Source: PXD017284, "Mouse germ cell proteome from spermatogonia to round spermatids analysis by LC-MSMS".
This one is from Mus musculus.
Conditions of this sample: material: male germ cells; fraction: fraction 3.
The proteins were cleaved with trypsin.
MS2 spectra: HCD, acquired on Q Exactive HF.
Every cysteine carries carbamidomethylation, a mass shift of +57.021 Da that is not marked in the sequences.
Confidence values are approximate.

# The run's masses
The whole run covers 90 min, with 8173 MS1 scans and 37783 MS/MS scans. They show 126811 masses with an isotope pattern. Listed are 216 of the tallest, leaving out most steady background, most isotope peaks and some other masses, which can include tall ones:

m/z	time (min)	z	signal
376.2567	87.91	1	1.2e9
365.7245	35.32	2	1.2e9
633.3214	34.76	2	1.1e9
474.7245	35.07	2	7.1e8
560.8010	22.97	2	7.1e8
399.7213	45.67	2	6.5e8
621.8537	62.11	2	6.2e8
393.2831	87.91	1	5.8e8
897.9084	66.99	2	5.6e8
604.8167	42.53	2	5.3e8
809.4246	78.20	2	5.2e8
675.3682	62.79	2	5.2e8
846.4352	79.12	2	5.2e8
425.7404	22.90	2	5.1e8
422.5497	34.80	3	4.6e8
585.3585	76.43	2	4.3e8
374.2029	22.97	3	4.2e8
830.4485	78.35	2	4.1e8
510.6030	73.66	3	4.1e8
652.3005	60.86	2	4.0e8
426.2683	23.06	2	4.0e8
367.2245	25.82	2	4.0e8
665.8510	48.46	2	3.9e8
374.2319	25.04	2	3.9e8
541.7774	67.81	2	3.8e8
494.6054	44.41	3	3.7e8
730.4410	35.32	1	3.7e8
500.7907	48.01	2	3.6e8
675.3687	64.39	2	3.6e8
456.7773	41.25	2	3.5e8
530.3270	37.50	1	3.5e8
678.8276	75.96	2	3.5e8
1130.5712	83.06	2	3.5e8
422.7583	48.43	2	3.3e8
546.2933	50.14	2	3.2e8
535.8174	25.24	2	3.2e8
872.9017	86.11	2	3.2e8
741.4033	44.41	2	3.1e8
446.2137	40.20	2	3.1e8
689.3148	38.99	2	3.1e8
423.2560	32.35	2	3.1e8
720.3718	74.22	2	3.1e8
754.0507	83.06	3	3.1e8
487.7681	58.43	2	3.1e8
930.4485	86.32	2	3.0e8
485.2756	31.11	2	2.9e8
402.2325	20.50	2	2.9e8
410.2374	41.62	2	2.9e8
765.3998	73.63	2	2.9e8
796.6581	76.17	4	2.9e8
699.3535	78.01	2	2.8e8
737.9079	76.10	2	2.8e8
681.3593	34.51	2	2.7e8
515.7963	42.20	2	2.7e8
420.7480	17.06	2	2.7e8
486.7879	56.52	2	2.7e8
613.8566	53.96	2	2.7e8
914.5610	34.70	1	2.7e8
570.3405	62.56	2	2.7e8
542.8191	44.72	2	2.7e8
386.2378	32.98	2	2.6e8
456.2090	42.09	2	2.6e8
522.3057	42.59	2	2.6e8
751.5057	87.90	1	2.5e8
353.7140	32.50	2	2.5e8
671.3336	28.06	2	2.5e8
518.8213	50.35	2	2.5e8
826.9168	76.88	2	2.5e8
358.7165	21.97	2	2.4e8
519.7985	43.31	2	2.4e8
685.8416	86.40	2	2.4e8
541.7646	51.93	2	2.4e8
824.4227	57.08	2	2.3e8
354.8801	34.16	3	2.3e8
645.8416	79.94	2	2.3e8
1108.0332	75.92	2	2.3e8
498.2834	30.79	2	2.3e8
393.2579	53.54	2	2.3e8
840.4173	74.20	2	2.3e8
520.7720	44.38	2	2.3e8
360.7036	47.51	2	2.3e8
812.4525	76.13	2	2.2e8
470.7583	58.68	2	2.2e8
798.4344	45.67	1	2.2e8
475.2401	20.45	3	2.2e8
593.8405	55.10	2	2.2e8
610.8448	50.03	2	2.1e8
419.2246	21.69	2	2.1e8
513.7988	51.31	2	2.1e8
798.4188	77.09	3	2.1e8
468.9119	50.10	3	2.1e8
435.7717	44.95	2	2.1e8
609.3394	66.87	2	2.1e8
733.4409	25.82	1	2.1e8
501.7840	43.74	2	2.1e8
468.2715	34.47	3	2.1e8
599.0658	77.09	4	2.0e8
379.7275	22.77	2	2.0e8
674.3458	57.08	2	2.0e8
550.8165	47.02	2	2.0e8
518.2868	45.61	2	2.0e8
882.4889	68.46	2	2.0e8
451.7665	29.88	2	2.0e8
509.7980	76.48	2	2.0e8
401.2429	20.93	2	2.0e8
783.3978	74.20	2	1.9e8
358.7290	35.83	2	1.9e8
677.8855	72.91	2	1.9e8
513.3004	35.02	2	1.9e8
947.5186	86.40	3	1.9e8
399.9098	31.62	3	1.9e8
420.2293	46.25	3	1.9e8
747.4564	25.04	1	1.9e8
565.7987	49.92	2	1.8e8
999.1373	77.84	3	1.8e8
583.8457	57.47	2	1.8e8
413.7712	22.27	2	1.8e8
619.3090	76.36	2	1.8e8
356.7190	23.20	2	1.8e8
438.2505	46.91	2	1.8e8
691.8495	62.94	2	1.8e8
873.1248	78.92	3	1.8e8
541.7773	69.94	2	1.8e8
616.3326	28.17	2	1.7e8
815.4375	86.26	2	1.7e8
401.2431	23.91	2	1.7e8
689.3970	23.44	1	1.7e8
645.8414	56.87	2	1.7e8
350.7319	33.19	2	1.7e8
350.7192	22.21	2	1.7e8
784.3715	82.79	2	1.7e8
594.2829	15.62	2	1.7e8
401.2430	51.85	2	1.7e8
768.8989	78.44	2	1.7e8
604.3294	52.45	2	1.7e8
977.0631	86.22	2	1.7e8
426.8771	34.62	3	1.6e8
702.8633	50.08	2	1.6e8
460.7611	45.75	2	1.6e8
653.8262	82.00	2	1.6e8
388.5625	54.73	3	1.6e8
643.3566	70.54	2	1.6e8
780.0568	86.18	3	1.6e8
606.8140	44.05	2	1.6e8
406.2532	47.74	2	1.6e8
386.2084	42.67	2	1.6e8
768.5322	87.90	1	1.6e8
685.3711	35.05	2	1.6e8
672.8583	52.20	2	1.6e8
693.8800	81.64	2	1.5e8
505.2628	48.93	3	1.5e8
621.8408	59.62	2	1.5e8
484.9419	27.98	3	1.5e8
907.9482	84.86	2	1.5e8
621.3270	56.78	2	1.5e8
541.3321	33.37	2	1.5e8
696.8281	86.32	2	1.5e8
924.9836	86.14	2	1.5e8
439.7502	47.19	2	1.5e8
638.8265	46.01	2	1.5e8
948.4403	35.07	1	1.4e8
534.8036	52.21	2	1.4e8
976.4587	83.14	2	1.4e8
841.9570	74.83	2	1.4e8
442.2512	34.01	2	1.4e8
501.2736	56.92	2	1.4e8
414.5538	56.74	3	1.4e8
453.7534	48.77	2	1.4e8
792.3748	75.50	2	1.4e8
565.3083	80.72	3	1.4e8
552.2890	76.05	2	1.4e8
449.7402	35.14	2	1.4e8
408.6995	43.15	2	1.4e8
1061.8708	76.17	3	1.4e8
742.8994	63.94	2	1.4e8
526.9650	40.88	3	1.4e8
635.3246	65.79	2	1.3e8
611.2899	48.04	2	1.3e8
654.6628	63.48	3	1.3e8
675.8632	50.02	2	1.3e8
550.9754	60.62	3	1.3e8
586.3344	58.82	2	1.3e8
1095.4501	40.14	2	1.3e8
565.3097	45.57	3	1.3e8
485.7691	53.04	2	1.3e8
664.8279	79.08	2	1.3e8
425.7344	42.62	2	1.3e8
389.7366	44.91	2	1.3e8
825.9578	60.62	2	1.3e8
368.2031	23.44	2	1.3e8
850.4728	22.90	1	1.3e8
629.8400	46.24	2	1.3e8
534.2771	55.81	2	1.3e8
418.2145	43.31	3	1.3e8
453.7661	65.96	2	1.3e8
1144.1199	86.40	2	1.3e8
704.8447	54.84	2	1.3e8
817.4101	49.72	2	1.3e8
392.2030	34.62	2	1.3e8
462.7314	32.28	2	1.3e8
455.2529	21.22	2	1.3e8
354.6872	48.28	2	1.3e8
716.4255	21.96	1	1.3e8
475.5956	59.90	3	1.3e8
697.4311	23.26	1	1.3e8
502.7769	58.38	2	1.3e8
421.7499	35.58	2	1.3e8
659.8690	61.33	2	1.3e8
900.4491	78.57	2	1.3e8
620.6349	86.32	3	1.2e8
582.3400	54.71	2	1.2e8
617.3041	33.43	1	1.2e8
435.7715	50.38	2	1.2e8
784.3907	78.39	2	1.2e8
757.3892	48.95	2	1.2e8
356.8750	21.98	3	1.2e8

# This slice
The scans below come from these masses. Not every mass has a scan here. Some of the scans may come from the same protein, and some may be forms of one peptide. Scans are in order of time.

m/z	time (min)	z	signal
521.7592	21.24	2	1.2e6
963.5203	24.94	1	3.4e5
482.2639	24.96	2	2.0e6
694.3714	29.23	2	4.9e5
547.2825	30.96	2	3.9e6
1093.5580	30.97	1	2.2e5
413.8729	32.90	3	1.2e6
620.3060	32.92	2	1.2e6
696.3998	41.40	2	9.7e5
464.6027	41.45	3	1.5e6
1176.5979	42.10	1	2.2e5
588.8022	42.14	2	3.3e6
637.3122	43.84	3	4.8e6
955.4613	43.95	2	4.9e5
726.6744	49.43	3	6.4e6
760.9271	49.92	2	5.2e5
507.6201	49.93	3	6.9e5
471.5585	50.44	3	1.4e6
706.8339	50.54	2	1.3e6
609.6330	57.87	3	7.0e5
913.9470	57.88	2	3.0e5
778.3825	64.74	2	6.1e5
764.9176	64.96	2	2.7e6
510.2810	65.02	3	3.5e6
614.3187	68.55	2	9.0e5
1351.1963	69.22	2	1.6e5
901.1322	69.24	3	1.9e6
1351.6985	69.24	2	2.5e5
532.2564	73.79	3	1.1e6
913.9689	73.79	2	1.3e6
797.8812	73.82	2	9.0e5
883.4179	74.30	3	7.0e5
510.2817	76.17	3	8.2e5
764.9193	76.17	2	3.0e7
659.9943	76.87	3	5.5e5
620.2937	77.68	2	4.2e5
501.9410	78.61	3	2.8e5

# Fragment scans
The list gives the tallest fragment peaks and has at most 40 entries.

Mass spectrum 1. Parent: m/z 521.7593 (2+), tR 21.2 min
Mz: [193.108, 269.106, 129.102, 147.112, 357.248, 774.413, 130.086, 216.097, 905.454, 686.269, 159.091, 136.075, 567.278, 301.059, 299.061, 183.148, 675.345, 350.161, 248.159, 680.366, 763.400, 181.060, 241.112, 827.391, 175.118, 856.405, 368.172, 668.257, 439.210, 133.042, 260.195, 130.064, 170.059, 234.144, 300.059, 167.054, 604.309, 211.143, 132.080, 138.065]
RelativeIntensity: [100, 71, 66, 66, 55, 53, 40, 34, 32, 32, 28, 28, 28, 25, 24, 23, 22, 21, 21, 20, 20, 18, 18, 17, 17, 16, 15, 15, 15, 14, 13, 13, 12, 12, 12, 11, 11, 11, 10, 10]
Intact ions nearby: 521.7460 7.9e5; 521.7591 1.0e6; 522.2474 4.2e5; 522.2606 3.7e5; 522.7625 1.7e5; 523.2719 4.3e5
Annotation: 129.102 [y1-18], 130.086 [y1-17], 133.042 [imm C(cam)], 147.112 [y1], 183.148 [internal PL-28], 211.143 [internal PL], 241.112 [a2], 260.195 [y2], 269.106 [b2], 350.161 [b3-18], 357.248 [y3], 368.172 [b3], 439.210 [b4], 604.309 [y5], 668.257 [b6-18], 675.345 [y6], 686.269 [b6], 774.413 [y7], 905.454 [y8]
Possible identities:
* HMVASCPLK 0.99

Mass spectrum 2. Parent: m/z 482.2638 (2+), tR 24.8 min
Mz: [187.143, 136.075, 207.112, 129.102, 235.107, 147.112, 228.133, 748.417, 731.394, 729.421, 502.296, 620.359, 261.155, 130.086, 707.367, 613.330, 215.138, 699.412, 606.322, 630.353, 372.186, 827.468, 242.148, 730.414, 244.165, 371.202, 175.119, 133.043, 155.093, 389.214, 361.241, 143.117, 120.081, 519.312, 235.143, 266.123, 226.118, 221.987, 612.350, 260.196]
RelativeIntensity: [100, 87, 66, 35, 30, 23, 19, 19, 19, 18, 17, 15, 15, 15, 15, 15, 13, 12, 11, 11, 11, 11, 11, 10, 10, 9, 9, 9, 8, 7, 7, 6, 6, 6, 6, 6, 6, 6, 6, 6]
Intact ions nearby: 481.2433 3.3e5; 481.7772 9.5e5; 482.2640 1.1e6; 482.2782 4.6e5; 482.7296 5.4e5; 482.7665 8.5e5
Annotation: 129.102 [y1-18], 130.086 [y1-17], 136.075 [imm Y], 147.112 [y1], 207.112 [a2], 228.133 [internal VQ], 235.107 [b2], 242.148 [internal QI], 261.155 [y2], 371.202 [y3-18], 372.186 [y3-17], 389.214 [y3], 502.296 [y4], 613.330 [y5-17], 630.353 [y5], 729.421 [y6]
Possible identities:
* AYVQIQNK 0.99
Likely also present: TLQTSATLK/2 at m/z 481.78, with 215.138 [b2], 260.196 [y2], 361.241 [y3], 519.312 [y5], 620.359 [y6], 748.417 [y7]

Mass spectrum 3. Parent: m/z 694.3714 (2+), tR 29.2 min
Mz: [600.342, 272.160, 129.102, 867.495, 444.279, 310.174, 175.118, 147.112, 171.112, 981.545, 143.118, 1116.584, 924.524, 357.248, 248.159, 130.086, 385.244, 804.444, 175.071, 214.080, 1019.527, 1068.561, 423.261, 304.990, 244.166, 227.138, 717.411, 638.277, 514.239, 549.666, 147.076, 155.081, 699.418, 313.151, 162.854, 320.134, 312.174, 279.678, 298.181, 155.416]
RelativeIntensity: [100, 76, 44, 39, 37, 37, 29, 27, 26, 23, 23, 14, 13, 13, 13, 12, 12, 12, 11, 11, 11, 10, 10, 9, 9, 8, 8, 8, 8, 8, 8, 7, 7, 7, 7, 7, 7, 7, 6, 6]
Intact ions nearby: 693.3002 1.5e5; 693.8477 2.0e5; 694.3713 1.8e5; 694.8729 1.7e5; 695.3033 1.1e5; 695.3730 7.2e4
Annotation: 129.102 [y1-18], 130.086 [y1-17], 143.118 [a2], 147.112 [y1], 171.112 [b2], 244.166 [a3], 248.159 [y2], 272.160 [b3], 313.151 [internal PSQ], 444.279 [y4], 717.411 [y7], 804.444 [y8], 1019.527 [y10], 1116.584 [y11]
Possible identities:
* GLTPSQSATTPVTK 0.99

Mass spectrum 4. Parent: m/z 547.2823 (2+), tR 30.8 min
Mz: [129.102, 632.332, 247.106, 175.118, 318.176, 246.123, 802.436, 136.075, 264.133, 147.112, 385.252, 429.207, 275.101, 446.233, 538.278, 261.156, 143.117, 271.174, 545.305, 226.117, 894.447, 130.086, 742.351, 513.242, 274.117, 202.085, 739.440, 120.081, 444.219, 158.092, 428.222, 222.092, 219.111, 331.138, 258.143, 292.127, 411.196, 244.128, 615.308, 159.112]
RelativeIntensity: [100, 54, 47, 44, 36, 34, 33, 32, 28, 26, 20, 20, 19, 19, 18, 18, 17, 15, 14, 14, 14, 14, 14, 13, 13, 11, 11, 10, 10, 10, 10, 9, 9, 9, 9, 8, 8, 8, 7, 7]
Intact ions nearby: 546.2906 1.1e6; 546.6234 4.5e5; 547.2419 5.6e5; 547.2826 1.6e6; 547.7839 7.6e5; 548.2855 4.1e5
Annotation: 129.102 [y1-18], 130.086 [y1-17], 136.075 [imm Y], 147.112 [y1], 244.128 [y2-17], 258.143 [internal GLS], 261.156 [y2], 264.133 [a2], 274.117 [b2-18], 275.101 [b2-17], 292.127 [b2], 318.176 [y3], 331.138 [b3-18], 428.222 [y4-18], 429.207 [y4-17], 444.219 [b4-18], 446.233 [y4], 538.278 [precursor-18(2+)], 545.305 [y5], 615.308 [y6-17], 632.332 [y6], 802.436 [y8]
Possible identities:
* QYGLSVQGNK 0.99

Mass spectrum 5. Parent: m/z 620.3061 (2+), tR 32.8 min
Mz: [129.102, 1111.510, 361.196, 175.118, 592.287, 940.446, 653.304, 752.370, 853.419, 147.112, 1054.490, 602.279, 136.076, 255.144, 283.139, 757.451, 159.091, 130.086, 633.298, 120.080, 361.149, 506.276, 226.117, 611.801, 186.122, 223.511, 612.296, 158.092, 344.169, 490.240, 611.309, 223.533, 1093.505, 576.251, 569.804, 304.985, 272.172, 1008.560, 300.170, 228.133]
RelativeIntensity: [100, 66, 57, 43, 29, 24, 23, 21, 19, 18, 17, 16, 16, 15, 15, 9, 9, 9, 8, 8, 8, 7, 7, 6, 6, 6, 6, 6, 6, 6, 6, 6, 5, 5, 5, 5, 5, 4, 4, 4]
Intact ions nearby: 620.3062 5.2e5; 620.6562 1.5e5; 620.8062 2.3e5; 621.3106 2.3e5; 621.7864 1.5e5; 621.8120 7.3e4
Annotation: 136.076 [imm Y], 158.092 [y1-17], 159.091 [imm W], 175.118 [y1], 186.122 [b2], 272.172 [a3], 283.139 [b3-17], 344.169 [y2-17], 361.196 [y2], 490.240 [y3], 653.304 [y4], 752.370 [y5], 853.419 [y6], 940.446 [y7], 1054.490 [y8], 1093.505 [y9-18], 1111.510 [y9]
Possible identities:
* KGNSTVYEWR 0.99

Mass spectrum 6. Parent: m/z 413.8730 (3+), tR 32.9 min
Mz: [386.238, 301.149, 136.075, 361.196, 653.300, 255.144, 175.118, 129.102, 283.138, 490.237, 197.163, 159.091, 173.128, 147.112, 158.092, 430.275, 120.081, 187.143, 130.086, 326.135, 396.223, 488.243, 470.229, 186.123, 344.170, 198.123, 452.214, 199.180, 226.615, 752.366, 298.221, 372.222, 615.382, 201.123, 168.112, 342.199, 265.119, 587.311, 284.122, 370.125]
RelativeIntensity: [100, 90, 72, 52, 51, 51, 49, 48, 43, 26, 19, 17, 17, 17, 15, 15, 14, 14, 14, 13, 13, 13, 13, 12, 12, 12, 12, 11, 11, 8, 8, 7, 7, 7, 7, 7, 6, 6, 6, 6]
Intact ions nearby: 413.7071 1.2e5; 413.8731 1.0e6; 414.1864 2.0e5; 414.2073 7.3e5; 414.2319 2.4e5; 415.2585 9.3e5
Same neutral mass as scan 5, in a different charge state and at about the same time. Shared peaks include that scan's b2, y1, y2, y3, y4 and y5.
Annotation: 136.075 [imm Y], 158.092 [y1-17], 159.091 [imm W], 168.112 [b2-18], 173.128 [internal TV-28], 175.118 [y1], 186.123 [b2], 201.123 [internal TV], 283.138 [b3-17], 344.170 [y2-17], 361.196 [y2], 470.229 [b5-18], 488.243 [b5], 490.237 [y3], 587.311 [b6], 653.300 [y4], 752.366 [y5]
Possible identities:
* KGNSTVYEWR 0.99

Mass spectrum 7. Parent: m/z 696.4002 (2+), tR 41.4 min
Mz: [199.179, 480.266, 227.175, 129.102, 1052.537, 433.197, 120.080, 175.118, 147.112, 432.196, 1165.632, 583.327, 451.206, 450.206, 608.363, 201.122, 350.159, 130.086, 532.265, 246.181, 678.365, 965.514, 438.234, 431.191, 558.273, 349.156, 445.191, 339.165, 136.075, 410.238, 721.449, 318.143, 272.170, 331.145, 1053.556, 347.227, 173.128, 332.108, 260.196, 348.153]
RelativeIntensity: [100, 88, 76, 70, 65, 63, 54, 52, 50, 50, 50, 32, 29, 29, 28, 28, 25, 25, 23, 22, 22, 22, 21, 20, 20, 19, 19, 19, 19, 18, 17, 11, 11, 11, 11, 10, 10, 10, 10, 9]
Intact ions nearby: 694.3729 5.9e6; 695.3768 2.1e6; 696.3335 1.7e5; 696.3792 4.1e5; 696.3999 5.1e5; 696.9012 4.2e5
Annotation: 173.128 [internal LS-28], 175.118 [y1], 199.179 [a2], 201.122 [internal LS], 227.175 [b2], 332.108 [internal SDE], 445.191 [internal LSDE], 480.266 [y4], 583.327 [y10(2+)], 608.363 [y5], 721.449 [y6], 965.514 [y8], 1052.537 [y9], 1165.632 [y10]
Possible identities:
* LILSDELKPAHR 0.99

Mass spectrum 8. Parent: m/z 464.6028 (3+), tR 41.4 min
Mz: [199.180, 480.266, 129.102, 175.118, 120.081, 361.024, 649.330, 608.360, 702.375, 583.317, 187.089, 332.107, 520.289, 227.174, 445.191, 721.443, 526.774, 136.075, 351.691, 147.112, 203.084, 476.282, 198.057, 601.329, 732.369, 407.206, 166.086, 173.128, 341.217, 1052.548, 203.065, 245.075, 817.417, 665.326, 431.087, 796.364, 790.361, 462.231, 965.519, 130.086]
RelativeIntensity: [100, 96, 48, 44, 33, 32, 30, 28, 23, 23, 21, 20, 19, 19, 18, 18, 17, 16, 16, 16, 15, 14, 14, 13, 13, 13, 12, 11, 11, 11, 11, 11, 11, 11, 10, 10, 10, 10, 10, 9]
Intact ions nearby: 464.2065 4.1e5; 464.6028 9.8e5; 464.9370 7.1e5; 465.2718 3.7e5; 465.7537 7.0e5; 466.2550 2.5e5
The same neutral mass as scan 7, at another charge and at about the same time. Shared peaks include that scan's b2, y1, y4, y5, y6, y8, y9 and y10(2+).
Annotation: 175.118 [y1], 199.180 [a2], 203.065 [internal SD], 227.174 [b2], 245.075 [internal DE], 332.107 [internal SDE], 445.191 [internal LSDE], 480.266 [y4], 526.774 [y9(2+)], 583.317 [y10(2+)], 608.360 [y5], 721.443 [y6], 965.519 [y8], 1052.548 [y9]
Possible identities:
* LILSDELKPAHR 0.99
Likely also present: MM(ox)EIMTR/2 at m/z 464.21, with 407.206 [y3], 520.289 [y4], 649.330 [y5], 796.364 [y6]

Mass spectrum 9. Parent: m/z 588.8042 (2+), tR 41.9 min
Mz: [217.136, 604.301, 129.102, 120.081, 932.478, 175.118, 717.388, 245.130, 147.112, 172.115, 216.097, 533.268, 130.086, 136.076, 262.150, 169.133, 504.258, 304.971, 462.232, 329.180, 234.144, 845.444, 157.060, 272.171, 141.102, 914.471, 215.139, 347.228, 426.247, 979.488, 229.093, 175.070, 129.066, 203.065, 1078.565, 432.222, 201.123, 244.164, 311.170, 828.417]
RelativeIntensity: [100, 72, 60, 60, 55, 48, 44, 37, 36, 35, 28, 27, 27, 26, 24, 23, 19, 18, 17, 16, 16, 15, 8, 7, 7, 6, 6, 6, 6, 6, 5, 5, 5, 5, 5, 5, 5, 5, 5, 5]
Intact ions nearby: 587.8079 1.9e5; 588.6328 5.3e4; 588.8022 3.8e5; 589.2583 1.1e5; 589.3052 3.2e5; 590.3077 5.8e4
Annotation: 175.118 [y1], 201.123 [internal LS], 216.097 [internal SQ], 217.136 [a2], 245.130 [b2], 262.150 [y2], 311.170 [internal LSQ-18], 329.180 [internal LSQ], 462.232 [y4], 533.268 [y5], 604.301 [y6], 717.388 [y7], 828.417 [y8-17], 845.444 [y8], 914.471 [y9-18], 932.478 [y9]
Possible identities:
* MLSQLAAAESR 0.99

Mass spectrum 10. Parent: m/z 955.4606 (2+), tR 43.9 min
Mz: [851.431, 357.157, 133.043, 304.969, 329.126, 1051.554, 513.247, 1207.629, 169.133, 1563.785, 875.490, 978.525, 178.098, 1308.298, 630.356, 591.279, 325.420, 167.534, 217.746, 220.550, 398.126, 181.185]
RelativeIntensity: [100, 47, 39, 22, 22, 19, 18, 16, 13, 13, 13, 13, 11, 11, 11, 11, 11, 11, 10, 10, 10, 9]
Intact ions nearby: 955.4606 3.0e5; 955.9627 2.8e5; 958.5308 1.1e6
Annotation: 133.043 [imm C(cam)], 329.126 [b3-18], 357.157 [internal CPV], 513.247 [internal PVCGV], 851.431 [y7], 1051.554 [y9], 1207.629 [y11], 1563.785 [y14]
Possible identities:
* VSCPVCGVSIPENHINK 0.90

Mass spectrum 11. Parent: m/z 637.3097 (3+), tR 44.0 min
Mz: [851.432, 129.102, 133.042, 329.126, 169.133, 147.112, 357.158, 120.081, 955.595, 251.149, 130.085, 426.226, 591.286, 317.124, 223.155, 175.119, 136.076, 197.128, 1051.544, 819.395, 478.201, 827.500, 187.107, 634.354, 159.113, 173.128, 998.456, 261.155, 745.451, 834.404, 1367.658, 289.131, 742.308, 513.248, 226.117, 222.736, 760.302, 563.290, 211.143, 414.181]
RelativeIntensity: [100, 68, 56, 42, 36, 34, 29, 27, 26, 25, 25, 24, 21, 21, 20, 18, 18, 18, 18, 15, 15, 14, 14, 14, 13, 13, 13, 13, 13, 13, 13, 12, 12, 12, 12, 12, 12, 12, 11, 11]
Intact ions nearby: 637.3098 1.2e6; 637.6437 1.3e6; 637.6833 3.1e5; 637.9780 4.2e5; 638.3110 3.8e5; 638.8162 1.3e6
Annotation: 129.102 [y1-18], 130.085 [y1-17], 133.042 [imm C(cam)], 147.112 [y1], 159.113 [a2], 187.107 [b2], 261.155 [y2], 317.124 [internal VCG], 329.126 [b3-18], 357.158 [internal CPV], 414.181 [internal PVCG], 426.226 [y7(2+)], 478.201 [internal PENH], 513.248 [internal PVCGV], 591.286 [internal PENHI], 742.308 [b7-18], 760.302 [b7], 834.404 [y7-17], 851.432 [y7], 1051.544 [y9], 1367.658 [y12]
Possible identities:
* VSCPVCGVSIPENHINK 0.90

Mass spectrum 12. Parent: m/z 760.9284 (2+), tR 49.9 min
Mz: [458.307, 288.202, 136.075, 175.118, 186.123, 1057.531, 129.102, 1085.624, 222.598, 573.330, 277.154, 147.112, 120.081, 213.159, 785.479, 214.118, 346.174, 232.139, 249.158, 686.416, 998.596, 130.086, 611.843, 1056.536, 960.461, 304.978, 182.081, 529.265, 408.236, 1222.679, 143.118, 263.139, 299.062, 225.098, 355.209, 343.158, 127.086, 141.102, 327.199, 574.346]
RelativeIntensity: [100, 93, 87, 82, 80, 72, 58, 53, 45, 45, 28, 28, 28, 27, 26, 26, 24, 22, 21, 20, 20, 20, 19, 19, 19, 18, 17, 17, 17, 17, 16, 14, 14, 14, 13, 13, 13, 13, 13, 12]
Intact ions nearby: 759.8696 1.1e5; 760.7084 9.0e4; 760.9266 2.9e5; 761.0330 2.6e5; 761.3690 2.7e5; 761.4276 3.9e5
Annotation: 143.118 [a2], 175.118 [y1], 232.139 [y2], 458.307 [y4], 573.330 [y5], 611.843 [y11(2+)], 686.416 [y6], 785.479 [y7], 998.596 [y9], 1085.624 [y10], 1222.679 [y11]
Possible identities:
* AVQHSNVVIN(deam)LIGR 0.99

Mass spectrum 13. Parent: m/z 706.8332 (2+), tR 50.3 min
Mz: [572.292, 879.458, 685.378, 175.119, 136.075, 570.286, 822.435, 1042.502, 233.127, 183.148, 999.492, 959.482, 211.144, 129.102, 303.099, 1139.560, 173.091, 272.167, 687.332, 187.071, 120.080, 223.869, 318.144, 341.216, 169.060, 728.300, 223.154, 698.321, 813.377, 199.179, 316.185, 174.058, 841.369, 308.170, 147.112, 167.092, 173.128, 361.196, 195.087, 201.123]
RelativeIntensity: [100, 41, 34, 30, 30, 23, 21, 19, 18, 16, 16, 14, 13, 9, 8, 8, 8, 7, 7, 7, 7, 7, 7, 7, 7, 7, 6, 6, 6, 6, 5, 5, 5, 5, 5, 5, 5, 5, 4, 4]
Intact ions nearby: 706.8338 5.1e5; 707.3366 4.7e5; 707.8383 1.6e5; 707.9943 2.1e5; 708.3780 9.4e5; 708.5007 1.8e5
Annotation: 136.075 [imm Y], 167.092 [internal GH-28], 169.060 [b2-18], 175.119 [y1], 183.148 [internal LP-28], 187.071 [b2], 195.087 [internal GH], 211.144 [internal LP], 308.170 [internal GHL], 318.144 [internal PYG], 361.196 [y2], 570.286 [y9(2+)], 572.292 [y4], 685.378 [y5], 698.321 [precursor-17(2+)], 728.300 [b7], 822.435 [y6], 841.369 [b8], 879.458 [y7], 1042.502 [y8], 1139.560 [y9]
Possible identities:
* EGSPYGHLPNWR 0.99

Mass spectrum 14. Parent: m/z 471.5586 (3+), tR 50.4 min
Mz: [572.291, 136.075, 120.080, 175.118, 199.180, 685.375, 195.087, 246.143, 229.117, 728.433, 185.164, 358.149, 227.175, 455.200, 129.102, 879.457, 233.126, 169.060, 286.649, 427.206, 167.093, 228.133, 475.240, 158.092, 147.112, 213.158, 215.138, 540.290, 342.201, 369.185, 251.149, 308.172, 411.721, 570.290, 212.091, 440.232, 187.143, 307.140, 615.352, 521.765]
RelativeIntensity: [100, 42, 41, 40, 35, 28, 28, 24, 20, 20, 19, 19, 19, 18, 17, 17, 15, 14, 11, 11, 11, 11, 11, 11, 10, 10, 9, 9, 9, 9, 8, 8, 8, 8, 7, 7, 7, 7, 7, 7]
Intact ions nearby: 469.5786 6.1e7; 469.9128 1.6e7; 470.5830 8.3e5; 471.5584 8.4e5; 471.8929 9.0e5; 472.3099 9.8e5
The same neutral mass as scan 13, in a different charge state and at about the same time. Recurring here: scan 13's y1, y4, y5, y7 and y9(2+).
Annotation: 136.075 [imm Y], 158.092 [y1-17], 167.093 [internal GH-28], 169.060 [b2-18], 175.118 [y1], 195.087 [internal GH], 251.149 [internal HL], 286.649 [y4(2+)], 308.172 [internal GHL], 358.149 [internal YGH], 411.721 [y6(2+)], 440.232 [y7(2+)], 455.200 [internal PYGH], 475.240 [y3], 521.765 [y8(2+)], 570.290 [y9(2+)], 572.291 [y4], 685.375 [y5], 879.457 [y7]
Possible identities:
* EGSPYGHLPNWR 0.99

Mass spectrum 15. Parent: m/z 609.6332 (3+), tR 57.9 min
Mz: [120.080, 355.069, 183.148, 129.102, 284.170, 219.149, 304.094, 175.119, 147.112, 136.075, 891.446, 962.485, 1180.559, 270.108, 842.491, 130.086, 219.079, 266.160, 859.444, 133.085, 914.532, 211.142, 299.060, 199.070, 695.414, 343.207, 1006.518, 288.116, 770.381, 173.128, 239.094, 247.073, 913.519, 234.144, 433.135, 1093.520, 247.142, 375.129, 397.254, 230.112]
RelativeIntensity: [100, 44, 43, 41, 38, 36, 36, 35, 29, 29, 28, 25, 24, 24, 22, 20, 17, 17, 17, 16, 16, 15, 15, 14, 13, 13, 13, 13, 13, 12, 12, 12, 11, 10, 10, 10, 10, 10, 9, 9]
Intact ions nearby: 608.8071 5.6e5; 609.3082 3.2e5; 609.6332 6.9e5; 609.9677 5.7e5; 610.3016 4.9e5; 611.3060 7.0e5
Annotation: 120.080 [imm F], 175.119 [y1], 219.149 [a2], 247.142 [b2], 266.160 [y4(2+)], 270.108 [internal DTA-18], 288.116 [internal DTA], 891.446 [y8], 962.485 [y9], 1093.520 [y10], 1180.559 [y11]
Possible identities:
* VFDTALSMAGSSELKDR 0.90
Likely also present: DGMAFNALIHK/2 at m/z 608.81, with 147.112 [y1], 284.170 [y2], 304.094 [b3], 375.129 [b4], 397.254 [y3], 695.414 [y6], 913.519 [y8]

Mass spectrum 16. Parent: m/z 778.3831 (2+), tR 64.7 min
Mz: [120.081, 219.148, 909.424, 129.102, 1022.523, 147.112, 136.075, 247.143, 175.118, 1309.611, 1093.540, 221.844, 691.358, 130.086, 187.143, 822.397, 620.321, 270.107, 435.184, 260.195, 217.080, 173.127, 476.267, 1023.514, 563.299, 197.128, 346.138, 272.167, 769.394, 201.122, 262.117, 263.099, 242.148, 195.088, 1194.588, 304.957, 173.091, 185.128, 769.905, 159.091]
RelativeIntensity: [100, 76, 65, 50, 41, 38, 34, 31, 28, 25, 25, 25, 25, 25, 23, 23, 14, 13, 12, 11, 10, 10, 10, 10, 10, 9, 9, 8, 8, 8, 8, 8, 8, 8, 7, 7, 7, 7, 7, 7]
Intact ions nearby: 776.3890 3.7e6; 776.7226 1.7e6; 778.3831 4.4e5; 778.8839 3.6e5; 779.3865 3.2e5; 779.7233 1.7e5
Compared with scan 15, this peptide measures about 271.13 Da lighter. The peaks in common include that scan's b2. Moved by the same mass: that scan's y8 to 620.321 (y6 here), y9 to 691.358 (y7 here), y10 to 822.397 (y8 here), y11 to 909.424 (y9 here).
Annotation: 120.081 [imm F], 129.102 [y1-18], 130.086 [y1-17], 147.112 [y1], 173.091 [internal TA], 173.127 [internal LS-28], 185.128 [internal AL], 201.122 [internal LS], 217.080 [internal DT], 219.148 [a2], 247.143 [b2], 260.195 [y2], 263.099 [internal FD], 435.184 [internal FDTA], 476.267 [y4], 563.299 [y5], 620.321 [y6], 691.358 [y7], 822.397 [y8], 909.424 [y9], 1093.540 [y11], 1194.588 [y12], 1309.611 [y13]
Possible identities:
* VFDTALSMAGSSELK 0.99

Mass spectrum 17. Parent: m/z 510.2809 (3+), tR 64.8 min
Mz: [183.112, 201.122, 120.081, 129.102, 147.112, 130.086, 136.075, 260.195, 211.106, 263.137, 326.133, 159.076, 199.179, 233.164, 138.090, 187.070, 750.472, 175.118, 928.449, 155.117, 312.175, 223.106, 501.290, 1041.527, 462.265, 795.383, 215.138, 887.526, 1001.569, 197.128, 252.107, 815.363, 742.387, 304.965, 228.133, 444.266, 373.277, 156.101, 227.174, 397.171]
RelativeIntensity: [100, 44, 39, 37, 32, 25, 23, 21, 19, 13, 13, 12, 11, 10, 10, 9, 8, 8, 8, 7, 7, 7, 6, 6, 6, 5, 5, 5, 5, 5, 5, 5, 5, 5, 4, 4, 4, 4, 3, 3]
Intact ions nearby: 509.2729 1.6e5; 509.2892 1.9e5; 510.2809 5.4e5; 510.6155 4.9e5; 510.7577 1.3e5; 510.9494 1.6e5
Annotation: 129.102 [y1-18], 130.086 [y1-17], 136.075 [imm Y], 147.112 [y1], 201.122 [a2], 211.106 [b2-18], 260.195 [y2], 326.133 [b3-18], 373.277 [y3], 397.171 [b4-18], 444.266 [y7(2+)], 501.290 [y8(2+)], 750.472 [y6], 887.526 [y7], 1001.569 [y8]
Possible identities:
* EVDALNHTYLLLK 0.99

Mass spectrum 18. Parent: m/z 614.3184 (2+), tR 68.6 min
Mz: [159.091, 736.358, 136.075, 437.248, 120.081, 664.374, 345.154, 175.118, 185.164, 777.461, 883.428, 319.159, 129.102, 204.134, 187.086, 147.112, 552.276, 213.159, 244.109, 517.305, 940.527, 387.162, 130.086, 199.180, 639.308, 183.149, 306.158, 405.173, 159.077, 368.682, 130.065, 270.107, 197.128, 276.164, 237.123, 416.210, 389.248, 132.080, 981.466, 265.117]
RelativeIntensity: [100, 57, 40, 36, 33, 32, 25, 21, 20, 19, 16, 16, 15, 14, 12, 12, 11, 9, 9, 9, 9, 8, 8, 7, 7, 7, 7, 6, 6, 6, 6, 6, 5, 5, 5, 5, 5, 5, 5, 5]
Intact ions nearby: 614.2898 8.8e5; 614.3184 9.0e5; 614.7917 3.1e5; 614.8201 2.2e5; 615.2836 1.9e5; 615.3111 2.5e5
Annotation: 120.081 [imm F], 136.075 [imm Y], 159.077 [a2], 175.118 [y1], 270.107 [b3-18], 276.164 [y2], 389.248 [y3], 517.305 [y4], 552.276 [internal YLFQ], 664.374 [y5], 777.461 [y6], 940.527 [y7]
Possible identities:
* EGTYLFQLTR 0.99

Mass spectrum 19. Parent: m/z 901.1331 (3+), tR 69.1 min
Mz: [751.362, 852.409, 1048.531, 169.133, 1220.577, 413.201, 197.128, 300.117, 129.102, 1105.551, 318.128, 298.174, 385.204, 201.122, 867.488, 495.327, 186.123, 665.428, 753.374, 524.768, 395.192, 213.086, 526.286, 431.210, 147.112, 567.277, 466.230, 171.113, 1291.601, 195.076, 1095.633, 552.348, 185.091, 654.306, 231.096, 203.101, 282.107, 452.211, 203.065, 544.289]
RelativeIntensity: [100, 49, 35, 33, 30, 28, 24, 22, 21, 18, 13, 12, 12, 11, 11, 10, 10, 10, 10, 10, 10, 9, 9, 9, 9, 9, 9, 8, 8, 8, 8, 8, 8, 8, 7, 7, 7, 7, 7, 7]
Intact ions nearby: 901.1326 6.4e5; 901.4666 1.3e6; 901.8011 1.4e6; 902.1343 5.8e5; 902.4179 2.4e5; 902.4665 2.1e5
Annotation: 129.102 [y1-18], 147.112 [y1], 169.133 [internal PV-28], 171.113 [internal LG], 185.091 [internal PS], 186.123 [internal GK], 197.128 [internal PV], 201.122 [internal SL], 203.065 [internal SD], 203.101 [a2], 213.086 [b2-18], 231.096 [b2], 298.174 [internal PVT], 300.117 [b3-18], 318.128 [b3], 385.204 [internal VTPS], 413.201 [b4-18], 431.210 [b4], 466.230 [y4], 524.768 [y10(2+)], 526.286 [b5-18], 544.289 [b5], 567.277 [y5], 654.306 [y6], 751.362 [y7], 852.409 [y8], 1048.531 [y10], 1095.633 [b11], 1105.551 [y11], 1220.577 [y12], 1291.601 [y13]
Possible identities:
* ETSLLGKPVLGLSDAN(deam)GPVTPSTSTMK 0.98

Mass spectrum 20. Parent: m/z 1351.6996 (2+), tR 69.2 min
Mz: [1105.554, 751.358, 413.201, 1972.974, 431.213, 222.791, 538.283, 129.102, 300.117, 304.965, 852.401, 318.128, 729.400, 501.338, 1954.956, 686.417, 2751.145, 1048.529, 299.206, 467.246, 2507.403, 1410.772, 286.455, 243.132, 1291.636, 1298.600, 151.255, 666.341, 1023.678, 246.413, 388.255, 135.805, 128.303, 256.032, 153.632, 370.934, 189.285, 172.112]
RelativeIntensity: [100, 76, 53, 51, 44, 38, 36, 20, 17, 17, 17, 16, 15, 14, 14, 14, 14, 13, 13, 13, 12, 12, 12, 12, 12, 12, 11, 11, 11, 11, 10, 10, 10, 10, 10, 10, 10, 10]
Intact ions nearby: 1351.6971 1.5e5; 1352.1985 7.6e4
Annotation: 129.102 [y1-18], 299.206 [internal LGK], 300.117 [b3-18], 318.128 [b3], 413.201 [b4-18], 431.213 [b4], 729.400 [b7], 751.358 [y7], 852.401 [y8], 1048.529 [y10], 1105.554 [y11], 1291.636 [y13], 1410.772 [b14], 1954.956 [y20-18], 1972.974 [y20]
Possible identities:
* ETSLLGKPVLGLSDAN(deam)GPVTPSTSTMK picked at isotope +1 0.90

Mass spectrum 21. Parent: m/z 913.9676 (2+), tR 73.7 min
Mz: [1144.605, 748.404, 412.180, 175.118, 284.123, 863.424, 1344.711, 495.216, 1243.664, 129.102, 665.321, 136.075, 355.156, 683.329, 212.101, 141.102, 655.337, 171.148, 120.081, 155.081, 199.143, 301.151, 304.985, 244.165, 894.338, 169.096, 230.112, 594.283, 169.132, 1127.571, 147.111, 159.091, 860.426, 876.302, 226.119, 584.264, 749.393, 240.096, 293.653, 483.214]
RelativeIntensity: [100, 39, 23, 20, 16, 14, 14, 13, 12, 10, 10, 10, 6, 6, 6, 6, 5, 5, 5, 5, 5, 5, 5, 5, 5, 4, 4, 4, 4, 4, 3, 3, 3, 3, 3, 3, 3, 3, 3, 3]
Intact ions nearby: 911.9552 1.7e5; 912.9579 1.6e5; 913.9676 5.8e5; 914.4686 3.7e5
Annotation: 120.081 [imm F], 141.102 [a2], 155.081 [internal PG], 169.096 [b2], 175.118 [y1], 212.101 [internal QT-18], 226.119 [b3], 230.112 [internal QT], 284.123 [internal PGE], 355.156 [b4], 412.180 [internal PGEQ], 483.214 [b5], 584.264 [b6], 655.337 [a7], 665.321 [b7-18], 683.329 [b7], 748.404 [y6], 863.424 [y7], 1127.571 [y10-17], 1144.605 [y10], 1243.664 [y11], 1344.711 [y12]
Possible identities:
* APGEQTVPALN(deam)LQNAFR 0.80
* APGEQTVPALNLQN(deam)AFR 0.15
The doubt is over which residue is modified.

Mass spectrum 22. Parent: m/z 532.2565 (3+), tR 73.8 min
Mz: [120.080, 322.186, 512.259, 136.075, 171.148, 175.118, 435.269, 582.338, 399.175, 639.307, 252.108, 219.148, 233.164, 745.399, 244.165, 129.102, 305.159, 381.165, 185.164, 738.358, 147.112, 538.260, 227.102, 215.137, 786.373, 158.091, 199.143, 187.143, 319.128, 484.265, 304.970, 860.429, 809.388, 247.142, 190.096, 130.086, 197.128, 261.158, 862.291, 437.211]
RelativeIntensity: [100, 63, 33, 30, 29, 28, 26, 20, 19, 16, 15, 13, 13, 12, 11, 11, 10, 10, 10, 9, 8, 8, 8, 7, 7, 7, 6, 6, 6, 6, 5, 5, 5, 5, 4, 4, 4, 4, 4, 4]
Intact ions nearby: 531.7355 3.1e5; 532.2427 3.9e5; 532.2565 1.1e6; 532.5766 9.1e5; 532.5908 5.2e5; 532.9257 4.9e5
Annotation: 120.080 [imm F], 158.091 [y1-17], 175.118 [y1], 227.102 [internal PE], 233.164 [internal FL-28], 252.108 [b2], 261.158 [internal FL], 305.159 [b5(2+)], 322.186 [y2], 381.165 [b3-18], 399.175 [b3], 437.211 [y3], 484.265 [a4], 512.259 [b4], 538.260 [y4], 639.307 [y5], 738.358 [b6], 786.373 [y6], 809.388 [b7]
Possible identities:
* HNFLPEAFTTDFR 0.99

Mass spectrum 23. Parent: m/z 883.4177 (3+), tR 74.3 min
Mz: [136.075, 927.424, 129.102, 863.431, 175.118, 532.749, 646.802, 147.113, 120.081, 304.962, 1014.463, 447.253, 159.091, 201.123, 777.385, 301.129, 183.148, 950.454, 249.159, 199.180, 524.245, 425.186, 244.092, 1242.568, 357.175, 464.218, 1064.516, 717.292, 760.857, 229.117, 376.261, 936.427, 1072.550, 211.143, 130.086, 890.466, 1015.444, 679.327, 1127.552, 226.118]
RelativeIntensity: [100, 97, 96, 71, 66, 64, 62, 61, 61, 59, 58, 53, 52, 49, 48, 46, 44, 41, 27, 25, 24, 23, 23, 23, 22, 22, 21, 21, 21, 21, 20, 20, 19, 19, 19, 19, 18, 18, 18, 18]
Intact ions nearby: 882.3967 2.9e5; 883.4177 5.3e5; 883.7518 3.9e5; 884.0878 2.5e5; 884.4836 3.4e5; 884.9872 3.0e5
Annotation: 129.102 [y1-18], 130.086 [y1-17], 136.075 [imm Y], 147.113 [y1], 183.148 [internal PL-28], 201.123 [internal LS], 211.143 [internal PL], 229.117 [internal LD], 301.129 [b2], 357.175 [internal QLD], 425.186 [y3], 464.218 [y7(2+)], 532.749 [b8(2+)], 646.802 [b10(2+)], 679.327 [b5], 717.292 [y5], 760.857 [b12(2+)], 863.431 [y7-64], 927.424 [y7], 936.427 [b7], 1014.463 [y8], 1127.552 [y9], 1242.568 [y10]
Possible identities:
* YHQHLQEQLDLDLSPLEYM(ox)MK picked at isotope +1 0.55
* YHQHLQEQLDLDLSPLEYMM(ox)K picked at isotope +1 0.45
The doubt is over which residue is modified.

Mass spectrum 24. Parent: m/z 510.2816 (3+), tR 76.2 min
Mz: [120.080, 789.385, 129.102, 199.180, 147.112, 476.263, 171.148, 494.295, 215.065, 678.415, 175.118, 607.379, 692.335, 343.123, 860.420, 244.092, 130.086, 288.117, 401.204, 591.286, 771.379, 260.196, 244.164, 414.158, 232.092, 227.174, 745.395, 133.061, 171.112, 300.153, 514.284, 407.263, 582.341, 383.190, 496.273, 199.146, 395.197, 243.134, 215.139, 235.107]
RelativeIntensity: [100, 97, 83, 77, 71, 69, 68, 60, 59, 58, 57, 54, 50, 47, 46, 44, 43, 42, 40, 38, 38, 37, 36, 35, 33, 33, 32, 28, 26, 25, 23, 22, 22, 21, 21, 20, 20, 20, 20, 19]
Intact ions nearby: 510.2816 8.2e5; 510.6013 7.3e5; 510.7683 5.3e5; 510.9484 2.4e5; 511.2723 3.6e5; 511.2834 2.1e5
Annotation: 175.118 [y1], 199.180 [a2], 227.174 [b2], 288.117 [internal TGE], 300.153 [internal GEL], 395.197 [y7(2+)], 476.263 [y4], 496.273 [b5-18], 514.284 [b5], 591.286 [y5], 692.335 [y6], 771.379 [y7-18], 789.385 [y7]
Possible identities:
* LLTGELLPTDGMIR 0.99

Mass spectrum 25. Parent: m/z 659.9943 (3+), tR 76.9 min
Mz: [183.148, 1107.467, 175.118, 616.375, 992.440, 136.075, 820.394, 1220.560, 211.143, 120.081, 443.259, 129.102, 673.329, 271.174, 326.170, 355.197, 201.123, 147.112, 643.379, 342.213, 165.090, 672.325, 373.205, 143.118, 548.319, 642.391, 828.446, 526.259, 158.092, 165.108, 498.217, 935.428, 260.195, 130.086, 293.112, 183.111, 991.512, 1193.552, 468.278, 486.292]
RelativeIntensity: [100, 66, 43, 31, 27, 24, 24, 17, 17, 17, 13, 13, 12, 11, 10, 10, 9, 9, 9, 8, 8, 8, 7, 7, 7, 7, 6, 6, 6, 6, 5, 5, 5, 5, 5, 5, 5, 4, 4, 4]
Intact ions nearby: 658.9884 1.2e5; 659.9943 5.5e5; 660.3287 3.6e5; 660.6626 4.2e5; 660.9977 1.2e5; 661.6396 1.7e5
Annotation: 129.102 [y1-18], 130.086 [y1-17], 136.075 [imm Y], 147.112 [y1], 260.195 [y2], 526.259 [b6-18], 672.325 [b8], 673.329 [y11-18(2+)], 828.446 [y6], 991.512 [y7], 1193.552 [y9]
Possible identities:
* KDSGVGAGIDSYYEYLLK 0.90

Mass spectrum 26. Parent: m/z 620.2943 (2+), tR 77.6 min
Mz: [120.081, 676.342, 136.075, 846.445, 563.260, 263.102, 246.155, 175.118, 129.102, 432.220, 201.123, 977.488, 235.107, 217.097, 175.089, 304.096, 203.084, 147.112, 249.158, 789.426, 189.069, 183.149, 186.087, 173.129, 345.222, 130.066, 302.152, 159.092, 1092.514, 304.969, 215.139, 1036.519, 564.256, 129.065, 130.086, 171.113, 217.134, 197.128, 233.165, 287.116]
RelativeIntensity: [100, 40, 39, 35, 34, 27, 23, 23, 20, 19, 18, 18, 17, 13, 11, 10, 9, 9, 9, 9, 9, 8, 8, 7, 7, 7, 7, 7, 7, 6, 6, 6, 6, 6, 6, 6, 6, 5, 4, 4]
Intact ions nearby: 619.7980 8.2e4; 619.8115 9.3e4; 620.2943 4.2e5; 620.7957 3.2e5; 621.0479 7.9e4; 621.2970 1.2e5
Annotation: 120.081 [imm F], 171.113 [internal GL], 175.118 [y1], 189.069 [internal MG], 235.107 [a2], 246.155 [y2], 263.102 [b2], 302.152 [internal MGL], 304.096 [internal N(deam)MG], 432.220 [y4], 563.260 [y5], 676.342 [y6], 789.426 [y7], 846.445 [y8], 977.488 [y9], 1092.514 [y10]
Possible identities:
* FN(deam)MGLLMGEAR 0.99

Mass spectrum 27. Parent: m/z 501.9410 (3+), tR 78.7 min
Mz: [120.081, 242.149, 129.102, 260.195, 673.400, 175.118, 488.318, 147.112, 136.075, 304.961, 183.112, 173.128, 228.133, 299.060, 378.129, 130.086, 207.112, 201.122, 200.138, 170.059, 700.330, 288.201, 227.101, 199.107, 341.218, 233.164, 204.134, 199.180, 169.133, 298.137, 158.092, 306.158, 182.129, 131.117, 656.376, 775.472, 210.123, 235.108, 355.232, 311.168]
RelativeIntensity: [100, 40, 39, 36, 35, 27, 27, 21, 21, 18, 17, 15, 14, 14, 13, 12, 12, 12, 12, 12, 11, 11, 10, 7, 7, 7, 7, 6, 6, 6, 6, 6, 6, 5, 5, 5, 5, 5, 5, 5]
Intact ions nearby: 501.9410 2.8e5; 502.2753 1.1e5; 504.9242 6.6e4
Annotation: 120.081 [imm F], 158.092 [y1-17], 173.128 [internal SL-28], 175.118 [y1], 183.112 [internal SL-18], 200.138 [a2], 201.122 [internal SL], 210.123 [b2-18], 228.133 [b2], 288.201 [y2], 341.218 [b3], 378.129 [internal FDD], 488.318 [y4], 656.376 [y6-17], 673.400 [y6], 700.330 [b6-18]
Possible identities:
* QVLFDDIGQSLIR 0.99

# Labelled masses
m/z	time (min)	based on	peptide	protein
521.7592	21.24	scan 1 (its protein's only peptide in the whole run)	HMVASCPLK	Lin28a (rests on one peptide)
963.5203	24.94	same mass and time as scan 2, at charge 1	AYVQIQNK	Nrde2
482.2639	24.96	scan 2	AYVQIQNK	Nrde2
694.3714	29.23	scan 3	GLTPSQSATTPVTK	Cttnbp2nl
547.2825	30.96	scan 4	QYGLSVQGNK	Rad18
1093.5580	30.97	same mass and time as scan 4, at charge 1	QYGLSVQGNK	Rad18
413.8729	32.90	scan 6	KGNSTVYEWR	Cdk5rap3
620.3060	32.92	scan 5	KGNSTVYEWR	Cdk5rap3
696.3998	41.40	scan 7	LILSDELKPAHR	Pi4kb
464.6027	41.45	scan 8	LILSDELKPAHR	Pi4kb
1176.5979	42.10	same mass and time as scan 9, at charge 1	MLSQLAAAESR	Cttnbp2nl
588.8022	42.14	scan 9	MLSQLAAAESR	Cttnbp2nl
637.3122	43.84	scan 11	VSCPVCGVSIPENHINK	Rad18
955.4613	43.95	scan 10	VSCPVCGVSIPENHINK	Rad18
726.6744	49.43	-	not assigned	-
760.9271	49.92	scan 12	AVQHSNVVIN(deam)LIGR	Ndufa9
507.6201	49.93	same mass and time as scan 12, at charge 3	AVQHSNVVIN(deam)LIGR	Ndufa9
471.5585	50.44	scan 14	EGSPYGHLPNWR	Pi4kb
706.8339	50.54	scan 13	EGSPYGHLPNWR	Pi4kb
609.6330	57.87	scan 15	VFDTALSMAGSSELKDR	Nrde2
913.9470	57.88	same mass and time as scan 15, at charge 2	VFDTALSMAGSSELKDR	Nrde2
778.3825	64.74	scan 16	VFDTALSMAGSSELK	Nrde2
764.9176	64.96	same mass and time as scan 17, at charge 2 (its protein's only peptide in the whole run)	EVDALNHTYLLLK	Magea13 (rests on one peptide)
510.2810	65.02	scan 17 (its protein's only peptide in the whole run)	EVDALNHTYLLLK	Magea13 (rests on one peptide)
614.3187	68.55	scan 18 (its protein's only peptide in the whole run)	EGTYLFQLTR	Spint1 (rests on one peptide)
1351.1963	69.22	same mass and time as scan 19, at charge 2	ETSLLGKPVLGLSDAN(deam)GPVTPSTSTMK	Rad18
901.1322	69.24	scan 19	ETSLLGKPVLGLSDAN(deam)GPVTPSTSTMK	Rad18
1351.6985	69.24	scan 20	ETSLLGKPVLGLSDAN(deam)GPVTPSTSTMK picked at isotope +1	Rad18
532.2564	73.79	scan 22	HNFLPEAFTTDFR	Edem3
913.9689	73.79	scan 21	APGEQTVPALN(deam)LQNAFR (site uncertain)	Supt16h
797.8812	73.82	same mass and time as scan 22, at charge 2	HNFLPEAFTTDFR	Edem3
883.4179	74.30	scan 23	YHQHLQEQLDLDLSPLEYM(ox)MK picked at isotope +1 (site uncertain)	Abcf2
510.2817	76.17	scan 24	LLTGELLPTDGMIR	Abcf2
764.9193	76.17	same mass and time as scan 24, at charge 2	LLTGELLPTDGMIR	Abcf2
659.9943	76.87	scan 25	KDSGVGAGIDSYYEYLLK	Edem3
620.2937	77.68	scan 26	FN(deam)MGLLMGEAR	Qars1
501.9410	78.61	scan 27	QVLFDDIGQSLIR	Nrde2

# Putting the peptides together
- Scans 2, 15, 16 and 27: 4 peptides of Nuclear exosome regulator NRDE2 (Nrde2, Q80XC6). These scans cover residues 623-635, 810-826 and 1011-1018 of its 1172 residues.
- Scans 3 and 9: 2 peptides of CTTNBP2 N-terminal-like protein (Cttnbp2nl, Q99LJ0). These scans cover residues 97-107 and 587-600 of its 638 residues.
- Scans 4, 10, 11, 19 and 20: 3 peptides of E3 ubiquitin-protein ligase RAD18 (Rad18, Q9QXK2). These scans cover residues 171-197, 202-218 and 262-271 of its 509 residues.
- Scans 7, 8, 13 and 14: 2 peptides of Phosphatidylinositol 4-kinase beta (Pi4kb, Q8BKC8). These scans cover residues 239-250 and 546-557 of its 816 residues.
- Scans 22 and 25: 2 peptides of ER degradation-enhancing alpha-mannosidase-like protein 3 (Edem3, Q2HXL6). These scans cover residues 285-302 and 383-395 of its 931 residues.
- Scans 23 and 24: 2 peptides of ATP-binding cassette sub-family F member 2 (Abcf2, Q99LE6). These scans cover residues 447-460 and 470-490 of its 628 residues.